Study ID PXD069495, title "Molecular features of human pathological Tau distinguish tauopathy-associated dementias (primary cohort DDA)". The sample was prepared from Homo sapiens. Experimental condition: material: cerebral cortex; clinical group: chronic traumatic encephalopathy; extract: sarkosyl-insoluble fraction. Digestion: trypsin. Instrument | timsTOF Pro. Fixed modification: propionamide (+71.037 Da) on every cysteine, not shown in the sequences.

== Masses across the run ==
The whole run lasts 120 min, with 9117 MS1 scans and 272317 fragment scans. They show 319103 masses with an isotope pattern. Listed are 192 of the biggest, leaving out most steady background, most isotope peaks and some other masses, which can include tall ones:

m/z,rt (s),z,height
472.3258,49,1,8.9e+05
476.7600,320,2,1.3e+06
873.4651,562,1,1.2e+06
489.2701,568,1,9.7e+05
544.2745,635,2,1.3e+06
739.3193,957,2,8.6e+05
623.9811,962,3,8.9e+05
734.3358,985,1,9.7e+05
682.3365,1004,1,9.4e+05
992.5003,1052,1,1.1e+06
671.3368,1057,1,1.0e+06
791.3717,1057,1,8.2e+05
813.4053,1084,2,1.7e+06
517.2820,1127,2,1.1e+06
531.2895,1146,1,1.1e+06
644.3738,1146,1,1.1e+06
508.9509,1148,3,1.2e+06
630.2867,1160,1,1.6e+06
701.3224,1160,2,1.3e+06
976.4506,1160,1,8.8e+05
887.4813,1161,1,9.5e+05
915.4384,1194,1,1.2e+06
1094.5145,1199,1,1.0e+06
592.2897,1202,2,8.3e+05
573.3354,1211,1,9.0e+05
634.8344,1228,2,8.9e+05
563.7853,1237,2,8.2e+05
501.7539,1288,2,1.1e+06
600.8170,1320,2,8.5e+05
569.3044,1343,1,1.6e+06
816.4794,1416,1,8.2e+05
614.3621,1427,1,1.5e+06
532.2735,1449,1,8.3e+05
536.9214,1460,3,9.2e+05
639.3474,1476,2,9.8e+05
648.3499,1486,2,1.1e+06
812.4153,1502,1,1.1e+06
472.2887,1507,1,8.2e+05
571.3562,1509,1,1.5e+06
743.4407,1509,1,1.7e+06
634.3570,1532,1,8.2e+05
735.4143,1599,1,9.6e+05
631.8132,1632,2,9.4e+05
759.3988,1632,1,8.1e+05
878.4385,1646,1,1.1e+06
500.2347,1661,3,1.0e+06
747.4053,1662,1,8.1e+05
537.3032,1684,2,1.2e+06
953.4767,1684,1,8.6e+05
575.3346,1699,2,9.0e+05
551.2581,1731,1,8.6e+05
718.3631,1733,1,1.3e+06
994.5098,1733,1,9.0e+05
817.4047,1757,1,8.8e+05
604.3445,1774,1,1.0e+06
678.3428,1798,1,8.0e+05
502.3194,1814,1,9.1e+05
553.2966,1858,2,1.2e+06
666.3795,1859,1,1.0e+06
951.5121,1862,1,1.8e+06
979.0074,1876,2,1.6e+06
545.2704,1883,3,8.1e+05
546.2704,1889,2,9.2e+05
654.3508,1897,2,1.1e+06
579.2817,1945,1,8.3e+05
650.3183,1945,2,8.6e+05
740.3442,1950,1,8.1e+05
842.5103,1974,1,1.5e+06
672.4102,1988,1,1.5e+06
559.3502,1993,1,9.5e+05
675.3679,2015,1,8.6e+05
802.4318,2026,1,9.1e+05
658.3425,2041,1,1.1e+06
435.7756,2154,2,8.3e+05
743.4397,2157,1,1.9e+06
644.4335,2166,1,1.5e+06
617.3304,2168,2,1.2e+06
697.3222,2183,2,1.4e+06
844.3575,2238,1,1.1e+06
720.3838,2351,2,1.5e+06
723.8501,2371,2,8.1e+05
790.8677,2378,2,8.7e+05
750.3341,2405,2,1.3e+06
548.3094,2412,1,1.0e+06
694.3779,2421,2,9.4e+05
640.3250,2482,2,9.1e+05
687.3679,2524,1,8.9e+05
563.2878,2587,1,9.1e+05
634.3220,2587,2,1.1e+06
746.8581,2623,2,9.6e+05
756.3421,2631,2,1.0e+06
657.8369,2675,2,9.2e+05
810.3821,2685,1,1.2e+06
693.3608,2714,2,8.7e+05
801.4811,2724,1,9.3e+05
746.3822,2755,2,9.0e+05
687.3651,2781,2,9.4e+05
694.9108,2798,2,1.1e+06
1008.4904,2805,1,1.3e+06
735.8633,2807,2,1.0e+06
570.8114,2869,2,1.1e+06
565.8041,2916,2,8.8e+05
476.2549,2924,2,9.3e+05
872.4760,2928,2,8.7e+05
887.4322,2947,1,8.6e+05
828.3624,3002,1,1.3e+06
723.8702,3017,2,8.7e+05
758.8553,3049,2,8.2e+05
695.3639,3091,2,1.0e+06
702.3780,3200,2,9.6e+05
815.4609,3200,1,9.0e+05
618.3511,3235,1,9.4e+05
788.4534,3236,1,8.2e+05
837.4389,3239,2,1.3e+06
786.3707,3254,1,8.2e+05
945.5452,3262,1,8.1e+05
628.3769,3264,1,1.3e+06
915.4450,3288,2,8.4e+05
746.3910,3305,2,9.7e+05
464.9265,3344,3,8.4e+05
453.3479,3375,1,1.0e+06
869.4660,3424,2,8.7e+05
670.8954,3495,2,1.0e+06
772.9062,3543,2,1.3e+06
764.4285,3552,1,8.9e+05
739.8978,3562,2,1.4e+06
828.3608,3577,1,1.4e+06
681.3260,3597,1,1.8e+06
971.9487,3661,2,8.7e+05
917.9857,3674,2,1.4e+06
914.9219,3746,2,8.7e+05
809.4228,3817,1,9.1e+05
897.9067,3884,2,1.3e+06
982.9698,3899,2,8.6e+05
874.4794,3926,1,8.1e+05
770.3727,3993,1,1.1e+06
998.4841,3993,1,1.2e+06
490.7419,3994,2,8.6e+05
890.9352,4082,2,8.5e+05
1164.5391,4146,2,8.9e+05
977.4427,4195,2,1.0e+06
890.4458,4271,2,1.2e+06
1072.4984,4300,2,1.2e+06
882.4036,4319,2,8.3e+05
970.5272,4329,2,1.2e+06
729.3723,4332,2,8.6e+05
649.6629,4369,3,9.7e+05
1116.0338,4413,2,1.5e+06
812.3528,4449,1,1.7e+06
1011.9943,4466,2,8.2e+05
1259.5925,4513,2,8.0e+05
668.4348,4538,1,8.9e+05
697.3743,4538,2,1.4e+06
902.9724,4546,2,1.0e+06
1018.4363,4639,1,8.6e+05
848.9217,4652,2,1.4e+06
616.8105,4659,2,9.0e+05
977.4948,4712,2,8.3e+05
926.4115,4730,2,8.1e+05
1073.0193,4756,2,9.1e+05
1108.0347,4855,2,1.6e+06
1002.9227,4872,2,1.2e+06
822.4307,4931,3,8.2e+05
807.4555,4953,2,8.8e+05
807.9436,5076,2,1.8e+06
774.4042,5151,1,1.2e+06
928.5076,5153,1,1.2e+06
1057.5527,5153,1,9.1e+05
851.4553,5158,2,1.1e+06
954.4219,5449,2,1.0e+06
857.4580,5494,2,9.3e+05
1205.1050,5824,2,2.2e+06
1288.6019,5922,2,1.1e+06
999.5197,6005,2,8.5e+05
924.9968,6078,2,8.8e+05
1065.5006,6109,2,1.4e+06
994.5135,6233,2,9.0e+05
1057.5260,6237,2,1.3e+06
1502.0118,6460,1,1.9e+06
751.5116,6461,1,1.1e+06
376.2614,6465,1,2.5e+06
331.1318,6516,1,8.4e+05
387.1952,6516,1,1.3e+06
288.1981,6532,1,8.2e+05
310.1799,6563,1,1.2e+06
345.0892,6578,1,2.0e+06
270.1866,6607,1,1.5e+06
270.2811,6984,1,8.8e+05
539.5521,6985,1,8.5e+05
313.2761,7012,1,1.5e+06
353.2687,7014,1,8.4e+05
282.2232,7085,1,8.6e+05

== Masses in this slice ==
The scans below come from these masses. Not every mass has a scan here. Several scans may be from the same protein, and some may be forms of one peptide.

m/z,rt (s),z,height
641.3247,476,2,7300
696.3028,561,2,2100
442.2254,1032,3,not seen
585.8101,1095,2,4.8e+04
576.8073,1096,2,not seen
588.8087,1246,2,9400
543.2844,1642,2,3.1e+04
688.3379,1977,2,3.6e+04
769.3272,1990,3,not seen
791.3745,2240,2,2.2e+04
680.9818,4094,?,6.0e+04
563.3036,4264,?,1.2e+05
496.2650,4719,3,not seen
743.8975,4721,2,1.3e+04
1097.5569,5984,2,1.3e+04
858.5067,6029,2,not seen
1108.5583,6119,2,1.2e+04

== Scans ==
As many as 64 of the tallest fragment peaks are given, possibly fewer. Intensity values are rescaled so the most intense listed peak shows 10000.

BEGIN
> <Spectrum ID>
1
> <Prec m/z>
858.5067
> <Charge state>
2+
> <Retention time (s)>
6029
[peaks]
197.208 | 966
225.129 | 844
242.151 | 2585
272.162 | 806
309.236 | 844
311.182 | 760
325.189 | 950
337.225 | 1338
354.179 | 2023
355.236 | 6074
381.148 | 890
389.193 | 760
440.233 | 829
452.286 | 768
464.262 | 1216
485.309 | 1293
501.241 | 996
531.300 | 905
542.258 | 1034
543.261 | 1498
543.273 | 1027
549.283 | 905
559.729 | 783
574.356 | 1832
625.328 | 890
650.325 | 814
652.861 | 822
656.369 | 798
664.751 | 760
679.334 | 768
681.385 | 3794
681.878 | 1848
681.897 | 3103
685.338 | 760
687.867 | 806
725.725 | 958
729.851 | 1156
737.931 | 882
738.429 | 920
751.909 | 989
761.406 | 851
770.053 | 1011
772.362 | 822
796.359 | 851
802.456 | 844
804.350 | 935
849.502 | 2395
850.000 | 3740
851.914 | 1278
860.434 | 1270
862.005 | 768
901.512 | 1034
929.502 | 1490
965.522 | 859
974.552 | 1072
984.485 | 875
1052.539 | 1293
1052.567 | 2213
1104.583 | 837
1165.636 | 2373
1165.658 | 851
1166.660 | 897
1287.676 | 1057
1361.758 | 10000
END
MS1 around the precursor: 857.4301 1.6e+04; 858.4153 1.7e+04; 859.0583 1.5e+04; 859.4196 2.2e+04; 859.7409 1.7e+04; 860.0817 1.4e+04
Interpretation: QLIPVISDYLLSNLK (secure, 98%)
Protein: Huntingtin (HTT, P42858)
What each peak is:
b2	242.15
b3-18	337.23
b3	355.24
b4	452.29
y5	574.36
y12^2	681.39
y13^2	737.93
y13^2+i	738.43
p-18^2	849.50
p-17^2	850.00
y8	965.52
y9	1052.57
y10	1165.64
y12	1361.76

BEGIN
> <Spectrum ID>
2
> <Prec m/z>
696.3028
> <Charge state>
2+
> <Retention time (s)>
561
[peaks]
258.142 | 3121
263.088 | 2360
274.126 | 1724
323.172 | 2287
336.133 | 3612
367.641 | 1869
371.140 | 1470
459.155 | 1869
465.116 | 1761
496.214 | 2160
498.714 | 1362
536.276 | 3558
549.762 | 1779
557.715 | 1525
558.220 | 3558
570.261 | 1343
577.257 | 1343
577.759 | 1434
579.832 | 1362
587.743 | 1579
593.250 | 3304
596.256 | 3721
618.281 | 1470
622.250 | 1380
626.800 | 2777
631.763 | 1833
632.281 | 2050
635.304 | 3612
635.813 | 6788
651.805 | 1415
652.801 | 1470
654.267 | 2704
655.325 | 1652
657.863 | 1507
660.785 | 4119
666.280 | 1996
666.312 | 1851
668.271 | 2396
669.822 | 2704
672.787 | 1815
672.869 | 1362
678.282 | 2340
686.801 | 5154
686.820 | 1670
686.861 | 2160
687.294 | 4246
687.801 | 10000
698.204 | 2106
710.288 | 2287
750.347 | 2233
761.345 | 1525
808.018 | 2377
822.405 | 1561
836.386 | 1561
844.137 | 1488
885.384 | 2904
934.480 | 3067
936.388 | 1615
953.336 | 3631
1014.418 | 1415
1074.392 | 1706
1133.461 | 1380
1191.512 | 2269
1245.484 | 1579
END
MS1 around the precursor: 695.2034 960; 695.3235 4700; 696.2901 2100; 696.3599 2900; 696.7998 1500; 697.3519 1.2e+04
Interpretation: EASYYRDECGK (probable, 90%)
Protein: ERC protein 2 (ERC2, O15083)
What each peak is:
y9-17^2	587.74
y9^2	596.26
y5	622.25
p-18^2	687.29
b8	1014.42
y9	1191.51
b10	1245.48

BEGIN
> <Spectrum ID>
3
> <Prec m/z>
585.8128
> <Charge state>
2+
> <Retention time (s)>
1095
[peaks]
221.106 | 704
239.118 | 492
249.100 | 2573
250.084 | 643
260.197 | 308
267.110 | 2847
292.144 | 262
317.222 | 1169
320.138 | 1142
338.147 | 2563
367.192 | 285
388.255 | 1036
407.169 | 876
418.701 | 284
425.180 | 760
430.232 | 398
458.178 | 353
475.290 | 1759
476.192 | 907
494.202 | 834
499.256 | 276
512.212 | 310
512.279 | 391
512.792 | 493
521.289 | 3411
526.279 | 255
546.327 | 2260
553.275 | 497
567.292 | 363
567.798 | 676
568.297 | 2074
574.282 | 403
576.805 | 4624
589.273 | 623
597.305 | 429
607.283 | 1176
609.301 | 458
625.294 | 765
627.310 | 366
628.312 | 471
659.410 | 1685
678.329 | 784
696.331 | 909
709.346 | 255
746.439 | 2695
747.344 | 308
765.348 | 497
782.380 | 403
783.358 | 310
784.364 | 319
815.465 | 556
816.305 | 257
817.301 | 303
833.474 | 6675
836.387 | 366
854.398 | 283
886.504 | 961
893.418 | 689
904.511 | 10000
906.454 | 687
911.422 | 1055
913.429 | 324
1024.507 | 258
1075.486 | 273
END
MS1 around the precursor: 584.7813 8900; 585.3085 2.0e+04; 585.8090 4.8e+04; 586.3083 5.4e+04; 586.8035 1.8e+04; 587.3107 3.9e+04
Interpretation: EHASSLASAGLK (secure, 99%)
Protein: ERC protein 2 (ERC2, O15083)
What each peak is:
a2	239.12
b2-18	249.10
y2	260.20
b2	267.11
y3	317.22
b3-18	320.14
b3	338.15
y4	388.26
b4-18	407.17
b9-18^2	418.70
b4	425.18
y5	475.29
b5-18	494.20
b5	512.21
y11-18^2	512.28
y11^2	521.29
y6	546.33
p-18^2	576.81
b6-18	607.28
b6	625.29
y7	659.41
b7-18	678.33
b7	696.33
y8	746.44
b8-18	765.35
b8	783.36
y9-18	815.47
y9	833.47
b9-18	836.39
b9	854.40
y10-18	886.50
b10-18	893.42
y10	904.51
b10	911.42
b11	1024.51

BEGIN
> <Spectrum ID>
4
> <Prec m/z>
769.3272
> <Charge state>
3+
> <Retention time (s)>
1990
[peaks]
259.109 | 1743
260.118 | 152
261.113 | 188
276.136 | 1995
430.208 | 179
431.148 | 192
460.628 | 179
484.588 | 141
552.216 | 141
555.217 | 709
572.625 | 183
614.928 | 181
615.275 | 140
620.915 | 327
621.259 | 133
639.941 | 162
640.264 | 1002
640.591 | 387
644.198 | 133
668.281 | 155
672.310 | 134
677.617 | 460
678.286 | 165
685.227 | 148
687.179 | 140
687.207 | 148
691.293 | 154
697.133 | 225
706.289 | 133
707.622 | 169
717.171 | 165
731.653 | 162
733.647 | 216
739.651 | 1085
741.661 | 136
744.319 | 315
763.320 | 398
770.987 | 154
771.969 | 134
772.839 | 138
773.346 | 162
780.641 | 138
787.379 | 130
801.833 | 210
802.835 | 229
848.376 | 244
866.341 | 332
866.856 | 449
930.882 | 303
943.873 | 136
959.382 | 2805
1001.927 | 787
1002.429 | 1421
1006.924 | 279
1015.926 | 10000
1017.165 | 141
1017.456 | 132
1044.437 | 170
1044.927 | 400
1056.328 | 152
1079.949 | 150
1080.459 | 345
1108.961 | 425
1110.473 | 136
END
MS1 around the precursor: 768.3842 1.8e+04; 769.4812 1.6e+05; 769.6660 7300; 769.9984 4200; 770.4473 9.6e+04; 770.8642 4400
Interpretation: SQHSN(deam)HRPSPDQDDEEGIWA (uncertain, 45%) or SQHSNHR(cit)PSPDQDDEEGIWA (outside chance, 35%) or SQ(deam)HSNHRPSPDQDDEEGIWA (outside chance, 5%)
Protein: ERC protein 2 (ERC2, O15083)
What each peak is (best match):
y2	276.14
b5	555.22
b12-17^2	678.29
b13^2	744.32
p-18^3	763.32
b14^2	801.83
b7	848.38
b15^2	866.34
b16^2	930.88
b17^2	959.38
b18-18^2	1006.92
b18^2	1015.93
y9-18	1044.44
b19^2	1108.96

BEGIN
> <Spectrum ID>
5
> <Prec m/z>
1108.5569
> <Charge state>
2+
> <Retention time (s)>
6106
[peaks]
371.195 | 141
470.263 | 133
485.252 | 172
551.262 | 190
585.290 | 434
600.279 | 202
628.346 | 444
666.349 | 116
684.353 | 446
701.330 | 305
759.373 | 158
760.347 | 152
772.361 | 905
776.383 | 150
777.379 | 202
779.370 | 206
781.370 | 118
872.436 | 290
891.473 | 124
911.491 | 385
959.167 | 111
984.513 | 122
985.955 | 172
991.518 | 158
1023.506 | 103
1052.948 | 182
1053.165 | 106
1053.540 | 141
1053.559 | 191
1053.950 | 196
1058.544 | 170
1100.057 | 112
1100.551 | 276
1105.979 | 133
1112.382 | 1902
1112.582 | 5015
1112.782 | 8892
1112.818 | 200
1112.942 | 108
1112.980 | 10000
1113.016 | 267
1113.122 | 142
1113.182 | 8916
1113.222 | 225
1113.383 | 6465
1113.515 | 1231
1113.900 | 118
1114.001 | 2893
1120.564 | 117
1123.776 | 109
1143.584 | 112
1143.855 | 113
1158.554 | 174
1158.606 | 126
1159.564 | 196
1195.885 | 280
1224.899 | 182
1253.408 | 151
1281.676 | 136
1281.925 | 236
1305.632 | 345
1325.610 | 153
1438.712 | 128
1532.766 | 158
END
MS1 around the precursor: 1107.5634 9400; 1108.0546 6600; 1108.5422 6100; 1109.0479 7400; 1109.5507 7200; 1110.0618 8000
Interpretation: LEQVDVNLFCLVATDFYR (probable, 90%)
Protein: Huntingtin (HTT, P42858)
What each peak is:
b3	371.20
b4	470.26
y3	485.25
b5	585.29
y4	600.28
b6-18	666.35
b6	684.35
y5	701.33
y6	772.36
b7-17	781.37
b8	911.49
y8	984.51
b9	1058.54
p-17^2	1100.06
p-17^2+i	1100.55
y9	1158.55
y9+i	1159.56
y10	1305.63
y12	1532.77

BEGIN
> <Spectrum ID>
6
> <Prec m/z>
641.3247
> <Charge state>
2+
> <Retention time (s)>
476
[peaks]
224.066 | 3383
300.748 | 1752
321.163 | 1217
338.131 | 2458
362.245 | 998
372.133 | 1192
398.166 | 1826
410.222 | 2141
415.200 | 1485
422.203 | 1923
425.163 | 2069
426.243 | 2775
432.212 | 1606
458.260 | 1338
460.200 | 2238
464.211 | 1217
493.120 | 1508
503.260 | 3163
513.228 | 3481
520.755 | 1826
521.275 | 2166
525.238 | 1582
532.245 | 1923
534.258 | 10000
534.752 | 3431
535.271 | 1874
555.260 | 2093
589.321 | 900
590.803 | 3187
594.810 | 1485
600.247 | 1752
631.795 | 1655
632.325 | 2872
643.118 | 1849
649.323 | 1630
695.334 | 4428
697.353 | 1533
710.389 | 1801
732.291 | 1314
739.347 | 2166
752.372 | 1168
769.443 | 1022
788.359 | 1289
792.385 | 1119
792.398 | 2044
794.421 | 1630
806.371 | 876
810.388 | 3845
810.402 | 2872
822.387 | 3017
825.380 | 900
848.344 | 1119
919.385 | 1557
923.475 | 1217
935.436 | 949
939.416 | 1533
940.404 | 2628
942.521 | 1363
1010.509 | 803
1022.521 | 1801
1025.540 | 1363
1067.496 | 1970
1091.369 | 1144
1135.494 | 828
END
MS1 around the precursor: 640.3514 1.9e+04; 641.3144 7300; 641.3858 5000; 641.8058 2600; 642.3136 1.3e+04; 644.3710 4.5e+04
Interpretation: TLKDESSVTCK (secure, 99%)
Protein: Huntingtin (HTT, P42858)
What each peak is:
y2	321.16
y3	422.20
b4	458.26
y4-18	503.26
y4	521.28
y9^2	534.26
y10^2	590.80
p-18^2	632.33
y6	695.33
y7-18	806.37
y8	939.42
y9	1067.50

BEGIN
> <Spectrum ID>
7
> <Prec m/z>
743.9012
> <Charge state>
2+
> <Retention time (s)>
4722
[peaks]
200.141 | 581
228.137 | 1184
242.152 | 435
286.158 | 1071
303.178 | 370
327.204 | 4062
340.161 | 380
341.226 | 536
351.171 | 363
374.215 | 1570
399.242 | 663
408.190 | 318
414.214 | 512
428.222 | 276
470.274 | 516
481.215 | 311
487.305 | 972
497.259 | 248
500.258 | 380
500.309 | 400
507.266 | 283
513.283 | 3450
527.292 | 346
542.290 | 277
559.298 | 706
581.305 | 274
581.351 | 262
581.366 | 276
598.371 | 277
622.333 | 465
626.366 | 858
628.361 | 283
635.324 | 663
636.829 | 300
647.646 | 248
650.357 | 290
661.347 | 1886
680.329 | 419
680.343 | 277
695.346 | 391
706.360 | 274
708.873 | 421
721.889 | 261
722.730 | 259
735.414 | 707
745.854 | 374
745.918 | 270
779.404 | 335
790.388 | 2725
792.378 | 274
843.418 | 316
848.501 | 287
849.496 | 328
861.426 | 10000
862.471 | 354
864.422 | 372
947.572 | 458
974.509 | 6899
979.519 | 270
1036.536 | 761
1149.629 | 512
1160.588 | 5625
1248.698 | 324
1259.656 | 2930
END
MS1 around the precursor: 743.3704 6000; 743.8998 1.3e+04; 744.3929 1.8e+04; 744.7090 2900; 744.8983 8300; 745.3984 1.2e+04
Interpretation: NIVWIAECIAQR (secure, 99%)
Protein: V-type proton ATPase subunit d 1 (ATP6V0D1, P61421)
What each peak is:
a2	200.14
b2	228.14
VW internal	286.16
y2	303.18
b3	327.20
y3	374.22
IVW internal	399.24
y4-17	470.27
y4	487.31
b4	513.28
a5	598.37
b5	626.37
y5	661.35
y6	790.39
y7-18	843.42
y7	861.43
y8	974.51
y9	1160.59
y10	1259.66

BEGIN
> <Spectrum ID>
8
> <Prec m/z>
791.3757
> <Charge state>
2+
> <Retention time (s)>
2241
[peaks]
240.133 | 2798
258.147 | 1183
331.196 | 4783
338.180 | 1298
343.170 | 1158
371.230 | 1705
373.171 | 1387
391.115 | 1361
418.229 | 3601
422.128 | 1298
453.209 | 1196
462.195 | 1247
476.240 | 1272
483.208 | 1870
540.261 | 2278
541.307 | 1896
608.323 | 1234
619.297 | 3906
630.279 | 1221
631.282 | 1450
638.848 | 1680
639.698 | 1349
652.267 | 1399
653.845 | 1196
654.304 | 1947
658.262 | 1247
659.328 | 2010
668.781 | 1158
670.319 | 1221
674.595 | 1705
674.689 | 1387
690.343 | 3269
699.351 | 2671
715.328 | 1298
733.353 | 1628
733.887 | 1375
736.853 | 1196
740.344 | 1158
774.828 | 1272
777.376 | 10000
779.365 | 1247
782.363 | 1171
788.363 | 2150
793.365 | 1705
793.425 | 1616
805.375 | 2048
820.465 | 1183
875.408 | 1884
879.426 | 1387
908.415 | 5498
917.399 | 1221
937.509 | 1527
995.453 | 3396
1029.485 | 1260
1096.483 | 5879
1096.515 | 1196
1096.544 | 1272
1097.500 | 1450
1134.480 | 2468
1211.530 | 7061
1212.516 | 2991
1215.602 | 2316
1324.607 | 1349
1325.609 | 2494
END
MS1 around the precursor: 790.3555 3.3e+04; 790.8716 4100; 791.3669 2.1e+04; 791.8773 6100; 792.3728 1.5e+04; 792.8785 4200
Interpretation: ASVLDTSMSAGSGSPSK (secure, 99%)
Protein: LIM and calponin homology domains-containing protein 1 (LIMCH1, Q9UPQ0)
What each peak is:
b3-18	240.13
b3	258.15
y3	331.20
b4	371.23
y4	418.23
y7	619.30
y14-17^2	654.30
y8	690.34
y9	777.38
p-18^2	782.36
b8	805.38
y10	908.42
y11	995.45
y12	1096.48
y13	1211.53
y14	1324.61

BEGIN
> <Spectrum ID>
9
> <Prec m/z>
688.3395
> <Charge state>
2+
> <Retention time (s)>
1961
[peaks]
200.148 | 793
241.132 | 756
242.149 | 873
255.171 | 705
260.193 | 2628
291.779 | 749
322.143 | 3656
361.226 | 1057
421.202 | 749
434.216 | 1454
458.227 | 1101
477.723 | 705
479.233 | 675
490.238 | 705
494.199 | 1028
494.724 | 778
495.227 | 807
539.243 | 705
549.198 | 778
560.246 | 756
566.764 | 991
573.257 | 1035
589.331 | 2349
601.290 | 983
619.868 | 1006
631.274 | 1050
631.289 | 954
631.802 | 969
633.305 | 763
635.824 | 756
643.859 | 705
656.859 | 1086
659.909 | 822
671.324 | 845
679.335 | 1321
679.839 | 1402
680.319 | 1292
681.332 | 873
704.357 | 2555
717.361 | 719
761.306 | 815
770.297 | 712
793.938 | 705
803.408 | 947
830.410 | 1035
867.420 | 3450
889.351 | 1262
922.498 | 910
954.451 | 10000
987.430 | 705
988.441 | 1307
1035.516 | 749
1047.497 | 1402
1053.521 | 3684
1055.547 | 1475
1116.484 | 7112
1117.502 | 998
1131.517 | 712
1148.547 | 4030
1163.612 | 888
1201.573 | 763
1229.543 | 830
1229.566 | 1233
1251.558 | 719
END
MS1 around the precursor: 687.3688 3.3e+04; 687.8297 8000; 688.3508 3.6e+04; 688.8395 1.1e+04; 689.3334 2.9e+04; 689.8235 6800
Interpretation: LNTEDREEEIK (secure, 99%)
Protein: ERC protein 2 (ERC2, O15083)
What each peak is:
y2	260.19
b4	458.23
b5	573.26
y10^2	631.80
p-18^2	679.34
p-17^2	679.84
b8	987.43
y8	1047.50
b9	1116.48
y9-17	1131.52
y9	1148.55
a10	1201.57
b10	1229.57

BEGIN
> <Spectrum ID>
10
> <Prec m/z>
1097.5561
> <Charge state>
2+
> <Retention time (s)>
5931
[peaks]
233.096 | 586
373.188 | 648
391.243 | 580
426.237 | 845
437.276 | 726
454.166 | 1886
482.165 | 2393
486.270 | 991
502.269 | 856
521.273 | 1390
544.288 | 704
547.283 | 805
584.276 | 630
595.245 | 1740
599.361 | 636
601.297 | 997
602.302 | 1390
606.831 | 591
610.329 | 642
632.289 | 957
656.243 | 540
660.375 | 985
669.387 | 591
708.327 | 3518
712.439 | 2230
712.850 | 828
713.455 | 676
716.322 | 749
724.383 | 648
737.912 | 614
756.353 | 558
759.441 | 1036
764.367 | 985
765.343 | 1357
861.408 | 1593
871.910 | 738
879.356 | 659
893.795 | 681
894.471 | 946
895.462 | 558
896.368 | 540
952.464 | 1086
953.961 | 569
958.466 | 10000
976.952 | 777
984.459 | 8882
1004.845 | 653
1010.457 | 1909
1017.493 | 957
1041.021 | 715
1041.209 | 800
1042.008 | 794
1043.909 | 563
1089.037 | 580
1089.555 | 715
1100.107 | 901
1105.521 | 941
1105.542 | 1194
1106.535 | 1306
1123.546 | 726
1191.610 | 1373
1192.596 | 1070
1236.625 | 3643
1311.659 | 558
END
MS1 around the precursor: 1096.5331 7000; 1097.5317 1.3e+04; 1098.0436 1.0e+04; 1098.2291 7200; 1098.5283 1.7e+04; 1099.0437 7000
Interpretation: ILPQFLDDFFPPQDIM(ox)NK (secure, 99%)
Protein: Huntingtin (HTT, P42858)
What each peak is:
PQF internal	373.19
LPQF internal	486.27
y4	521.27
b5	599.36
PQFLD internal	601.30
b6	712.44
PQFLDD internal	716.32
y6	764.37
y7	861.41
y14^2	871.91
y8-64	894.47
y16-64^2	952.46
y8	958.47
y16^2	984.46
y17^2	1041.02
p-17^2	1089.04
b9	1089.56
y9	1105.54
b10	1236.63

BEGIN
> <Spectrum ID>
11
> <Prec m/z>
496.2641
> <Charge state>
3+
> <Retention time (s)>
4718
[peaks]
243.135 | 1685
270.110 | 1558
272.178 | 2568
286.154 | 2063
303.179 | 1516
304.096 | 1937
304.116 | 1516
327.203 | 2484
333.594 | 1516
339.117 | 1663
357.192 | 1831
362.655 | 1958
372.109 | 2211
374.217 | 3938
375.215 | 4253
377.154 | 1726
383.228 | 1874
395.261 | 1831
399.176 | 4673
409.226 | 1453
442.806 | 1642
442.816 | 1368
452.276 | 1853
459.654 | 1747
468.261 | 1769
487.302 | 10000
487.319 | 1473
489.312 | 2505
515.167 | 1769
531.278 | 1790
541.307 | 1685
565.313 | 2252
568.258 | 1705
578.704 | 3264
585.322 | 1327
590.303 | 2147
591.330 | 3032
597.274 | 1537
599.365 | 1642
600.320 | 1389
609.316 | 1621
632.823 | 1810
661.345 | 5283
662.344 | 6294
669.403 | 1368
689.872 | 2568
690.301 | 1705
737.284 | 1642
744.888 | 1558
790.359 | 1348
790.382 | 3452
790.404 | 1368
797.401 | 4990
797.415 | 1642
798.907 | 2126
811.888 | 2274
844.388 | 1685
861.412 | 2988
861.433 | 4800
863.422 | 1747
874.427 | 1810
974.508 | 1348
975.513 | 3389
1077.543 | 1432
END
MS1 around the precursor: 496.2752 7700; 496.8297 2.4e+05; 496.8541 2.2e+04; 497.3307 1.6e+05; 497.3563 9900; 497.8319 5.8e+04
The same neutral mass as scan 7, in a different charge state and at about the same time. The peaks in common include that scan's b3, y2, y3, y4, y5, y6, y7 and y8.
Interpretation: NIVWIAECIAQR (secure, 99%)
Protein: V-type proton ATPase subunit d 1 (ATP6V0D1, P61421)
What each peak is:
y2-17	286.15
y2	303.18
b3	327.20
y3-17	357.19
y3	374.22
y4	487.30
y5	661.35
y6	790.38
y7-17	844.39
y7	861.43
y8	974.51

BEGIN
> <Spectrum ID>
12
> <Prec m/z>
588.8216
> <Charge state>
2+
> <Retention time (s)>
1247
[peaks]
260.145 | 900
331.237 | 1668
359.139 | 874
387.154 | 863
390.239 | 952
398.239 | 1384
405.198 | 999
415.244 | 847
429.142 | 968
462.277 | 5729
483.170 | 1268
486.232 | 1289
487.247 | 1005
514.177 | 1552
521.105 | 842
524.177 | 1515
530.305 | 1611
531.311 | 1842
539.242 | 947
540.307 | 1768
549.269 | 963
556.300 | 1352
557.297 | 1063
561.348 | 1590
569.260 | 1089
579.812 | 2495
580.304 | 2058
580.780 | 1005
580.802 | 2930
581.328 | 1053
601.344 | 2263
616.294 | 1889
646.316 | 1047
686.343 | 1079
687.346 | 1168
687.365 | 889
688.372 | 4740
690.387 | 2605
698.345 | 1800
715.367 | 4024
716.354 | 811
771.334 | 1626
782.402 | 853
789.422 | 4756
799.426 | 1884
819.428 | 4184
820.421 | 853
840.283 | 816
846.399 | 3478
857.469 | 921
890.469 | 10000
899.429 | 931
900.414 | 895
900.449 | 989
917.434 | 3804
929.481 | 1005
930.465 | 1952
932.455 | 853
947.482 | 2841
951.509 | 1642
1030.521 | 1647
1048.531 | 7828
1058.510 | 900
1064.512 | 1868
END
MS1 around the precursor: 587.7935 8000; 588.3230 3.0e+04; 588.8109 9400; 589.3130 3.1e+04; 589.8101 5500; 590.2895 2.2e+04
Interpretation: KTQEEVMALK (secure, 99%)
Protein: ERC protein 2 (ERC2, O15083)
What each peak is:
y3	331.24
QEE internal	387.15
y4	462.28
b4	487.25
y5	561.35
p-18^2	579.81
p-17^2	580.30
p-17^2+i	580.80
b5	616.29
a6	687.37
y6	690.39
b6-17	698.35
b6	715.37
y7	819.43
b7	846.40
b8-18	899.43
b8-17	900.41
b8	917.43
y8-18	929.48
y8-17	930.47
y8	947.48
b9	1030.52
y9	1048.53

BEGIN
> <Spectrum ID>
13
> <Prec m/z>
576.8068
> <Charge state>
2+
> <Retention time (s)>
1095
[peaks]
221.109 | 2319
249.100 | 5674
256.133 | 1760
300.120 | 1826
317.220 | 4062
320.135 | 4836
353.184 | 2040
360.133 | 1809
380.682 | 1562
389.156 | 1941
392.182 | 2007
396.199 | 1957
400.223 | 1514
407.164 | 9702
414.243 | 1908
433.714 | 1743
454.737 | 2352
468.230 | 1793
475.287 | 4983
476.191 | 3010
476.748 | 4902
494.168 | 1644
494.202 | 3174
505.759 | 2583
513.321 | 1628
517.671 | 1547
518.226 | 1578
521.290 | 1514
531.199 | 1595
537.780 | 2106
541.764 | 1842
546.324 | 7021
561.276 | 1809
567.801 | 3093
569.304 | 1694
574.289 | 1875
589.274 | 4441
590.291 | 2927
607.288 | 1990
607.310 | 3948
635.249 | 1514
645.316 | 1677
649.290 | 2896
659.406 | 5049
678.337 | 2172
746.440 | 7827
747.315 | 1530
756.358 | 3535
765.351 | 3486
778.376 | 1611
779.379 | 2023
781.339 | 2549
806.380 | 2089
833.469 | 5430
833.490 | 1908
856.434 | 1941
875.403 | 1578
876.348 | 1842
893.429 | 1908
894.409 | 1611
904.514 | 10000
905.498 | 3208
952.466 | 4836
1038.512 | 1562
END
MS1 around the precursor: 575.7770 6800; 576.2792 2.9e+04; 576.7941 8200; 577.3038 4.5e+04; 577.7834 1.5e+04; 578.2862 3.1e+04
Compared with scan 3, the neutral mass is about 18.01 Da lighter. The peaks in common include scan 3's y3, y5, y6, y7, y8, y9, y10 and y11^2. Shifted by that mass: that scan's b2 to 249.10, b3 to 320.14, b4 to 407.16, b5 to 494.20, b6 to 607.29.
Interpretation: (pyro)-EHASSLASAGLK (probable, 90%)
Protein: ERC protein 2 (ERC2, O15083)
What each peak is:
b2	249.10
y3	317.22
b3	320.14
b4-18	389.16
b4	407.16
y5	475.29
b5-18	476.19
b5	494.20
y11^2	521.29
y6	546.32
p-18^2	567.80
b6-18	589.27
b6	607.29
y7	659.41
y8	746.44
b8	765.35
y9	833.47
b10-18	875.40
b10	893.43
y10	904.51

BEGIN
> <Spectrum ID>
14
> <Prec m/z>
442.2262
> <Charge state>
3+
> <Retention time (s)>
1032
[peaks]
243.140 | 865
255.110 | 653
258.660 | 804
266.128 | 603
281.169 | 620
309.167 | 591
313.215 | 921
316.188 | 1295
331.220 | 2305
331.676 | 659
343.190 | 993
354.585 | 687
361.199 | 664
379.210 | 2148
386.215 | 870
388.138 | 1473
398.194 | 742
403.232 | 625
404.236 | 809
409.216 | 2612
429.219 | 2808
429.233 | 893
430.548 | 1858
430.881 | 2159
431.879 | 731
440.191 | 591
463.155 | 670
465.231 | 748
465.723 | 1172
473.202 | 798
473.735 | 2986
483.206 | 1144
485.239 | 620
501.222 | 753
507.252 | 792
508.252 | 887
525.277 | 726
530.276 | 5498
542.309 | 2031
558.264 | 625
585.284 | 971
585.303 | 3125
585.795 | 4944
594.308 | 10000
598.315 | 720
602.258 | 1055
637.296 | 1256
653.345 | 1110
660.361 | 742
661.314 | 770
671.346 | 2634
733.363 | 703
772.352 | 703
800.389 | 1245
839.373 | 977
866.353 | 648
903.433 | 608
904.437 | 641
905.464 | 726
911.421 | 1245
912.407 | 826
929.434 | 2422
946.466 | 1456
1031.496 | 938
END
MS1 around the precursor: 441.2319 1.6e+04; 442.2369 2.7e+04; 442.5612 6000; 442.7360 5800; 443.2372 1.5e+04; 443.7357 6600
Interpretation: HQIEEELDRR (secure, 99%)
Protein: Huntingtin (HTT, P42858)
What each peak is:
b2	266.13
y2	331.22
b3-18	361.20
b3	379.21
EEE internal	388.14
y6^2	409.22
y3-17	429.22
y7^2	473.74
IEEE internal	501.22
b4	508.25
y8^2	530.28
y4-17	542.31
y9-18^2	585.30
y9-17^2	585.80
y9^2	594.31
b5	637.30
y5-17	671.35
y6-17	800.39
y7-17	929.43
y7	946.47

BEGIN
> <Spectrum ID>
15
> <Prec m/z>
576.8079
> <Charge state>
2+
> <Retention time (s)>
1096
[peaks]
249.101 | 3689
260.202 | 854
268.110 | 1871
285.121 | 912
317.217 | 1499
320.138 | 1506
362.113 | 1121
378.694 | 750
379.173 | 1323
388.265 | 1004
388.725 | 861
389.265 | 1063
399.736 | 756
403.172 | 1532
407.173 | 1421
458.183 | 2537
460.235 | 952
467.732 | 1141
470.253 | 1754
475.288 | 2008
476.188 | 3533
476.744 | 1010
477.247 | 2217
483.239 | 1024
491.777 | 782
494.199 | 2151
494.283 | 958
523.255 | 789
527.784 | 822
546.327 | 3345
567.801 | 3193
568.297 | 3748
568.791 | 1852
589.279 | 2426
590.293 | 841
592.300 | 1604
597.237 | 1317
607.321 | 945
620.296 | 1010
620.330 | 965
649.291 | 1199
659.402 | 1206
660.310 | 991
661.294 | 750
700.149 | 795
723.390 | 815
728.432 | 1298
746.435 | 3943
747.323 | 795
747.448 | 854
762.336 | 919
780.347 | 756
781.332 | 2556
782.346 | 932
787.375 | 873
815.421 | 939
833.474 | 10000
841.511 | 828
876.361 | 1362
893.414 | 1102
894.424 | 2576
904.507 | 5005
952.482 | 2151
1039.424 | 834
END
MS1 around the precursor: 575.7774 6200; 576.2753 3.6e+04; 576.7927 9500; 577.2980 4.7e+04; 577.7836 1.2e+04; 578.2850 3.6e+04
The same precursor as scan 13 and at about the same time. The peaks in common include scan 13's b10, y3, y5, y6, y7, y8, y9 and y10.
Interpretation: (pyro)-EHASSLASAGLK (favoured, 75%)
Protein: ERC protein 2 (ERC2, O15083), if the peptide is right
What each peak is:
b2	249.10
y3	317.22
b3	320.14
a4	379.17
b4	407.17
y5	475.29
b5-18	476.19
b5	494.20
y6	546.33
p-18^2	567.80
p-17^2	568.30
b6-18	589.28
y7	659.40
b7-18	660.31
y8-18	728.43
y8	746.44
y9	833.47
b10	893.41
y10	904.51

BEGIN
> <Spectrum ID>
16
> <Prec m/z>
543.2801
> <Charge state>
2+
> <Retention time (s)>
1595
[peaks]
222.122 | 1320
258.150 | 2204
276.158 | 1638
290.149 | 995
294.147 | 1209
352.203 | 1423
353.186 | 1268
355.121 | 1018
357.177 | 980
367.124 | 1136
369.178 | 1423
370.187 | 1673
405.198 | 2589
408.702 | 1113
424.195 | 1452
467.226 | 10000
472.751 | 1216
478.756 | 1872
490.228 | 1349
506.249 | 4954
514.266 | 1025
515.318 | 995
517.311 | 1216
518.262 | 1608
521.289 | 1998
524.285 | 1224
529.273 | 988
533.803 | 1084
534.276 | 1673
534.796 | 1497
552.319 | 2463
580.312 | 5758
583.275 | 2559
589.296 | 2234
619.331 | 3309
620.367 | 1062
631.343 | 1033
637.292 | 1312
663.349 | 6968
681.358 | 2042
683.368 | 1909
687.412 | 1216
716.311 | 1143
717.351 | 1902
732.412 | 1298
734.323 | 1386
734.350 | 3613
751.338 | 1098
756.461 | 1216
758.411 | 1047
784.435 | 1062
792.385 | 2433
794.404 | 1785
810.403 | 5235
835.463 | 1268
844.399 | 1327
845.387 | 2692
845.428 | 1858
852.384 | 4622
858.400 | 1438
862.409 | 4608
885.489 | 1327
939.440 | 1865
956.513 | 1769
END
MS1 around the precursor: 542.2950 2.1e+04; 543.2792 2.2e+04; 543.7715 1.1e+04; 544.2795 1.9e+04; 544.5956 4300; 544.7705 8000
Interpretation: none found

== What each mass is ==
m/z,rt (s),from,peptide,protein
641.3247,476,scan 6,TLKDESSVTCK,HTT
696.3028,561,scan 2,EASYYRDECGK,ERC2
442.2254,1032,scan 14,HQIEEELDRR,HTT
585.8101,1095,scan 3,EHASSLASAGLK,ERC2
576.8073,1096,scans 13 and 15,(pyro)-EHASSLASAGLK,ERC2
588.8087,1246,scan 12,KTQEEVMALK,ERC2
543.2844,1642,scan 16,unassigned,-
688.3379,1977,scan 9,LNTEDREEEIK,ERC2
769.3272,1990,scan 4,SQHSN(deam)HRPSPDQDDEEGIWA (site uncertain),ERC2
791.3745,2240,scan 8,ASVLDTSMSAGSGSPSK,LIMCH1
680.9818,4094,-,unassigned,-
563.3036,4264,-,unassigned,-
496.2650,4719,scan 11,NIVWIAECIAQR,ATP6V0D1
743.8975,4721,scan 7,NIVWIAECIAQR,ATP6V0D1
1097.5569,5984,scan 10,ILPQFLDDFFPPQDIM(ox)NK,HTT
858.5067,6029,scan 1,QLIPVISDYLLSNLK,HTT
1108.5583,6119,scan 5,LEQVDVNLFCLVATDFYR,HTT

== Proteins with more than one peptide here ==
- Scans 1, 5, 6, 10 and 14: 5 peptides of Huntingtin (HTT, P42858). These scans cover residues 814-824, 2801-2815, 2979-2996 and 3083-3110 of its 3142 residues.
- Scans 2, 3, 4, 9, 12 and 13: 5 peptides of ERC protein 2 (ERC2, O15083). These scans cover residues 410-420, 648-659, 711-721, 882-891 and 938-957 of its 957 residues. Scan 15 may belong here too.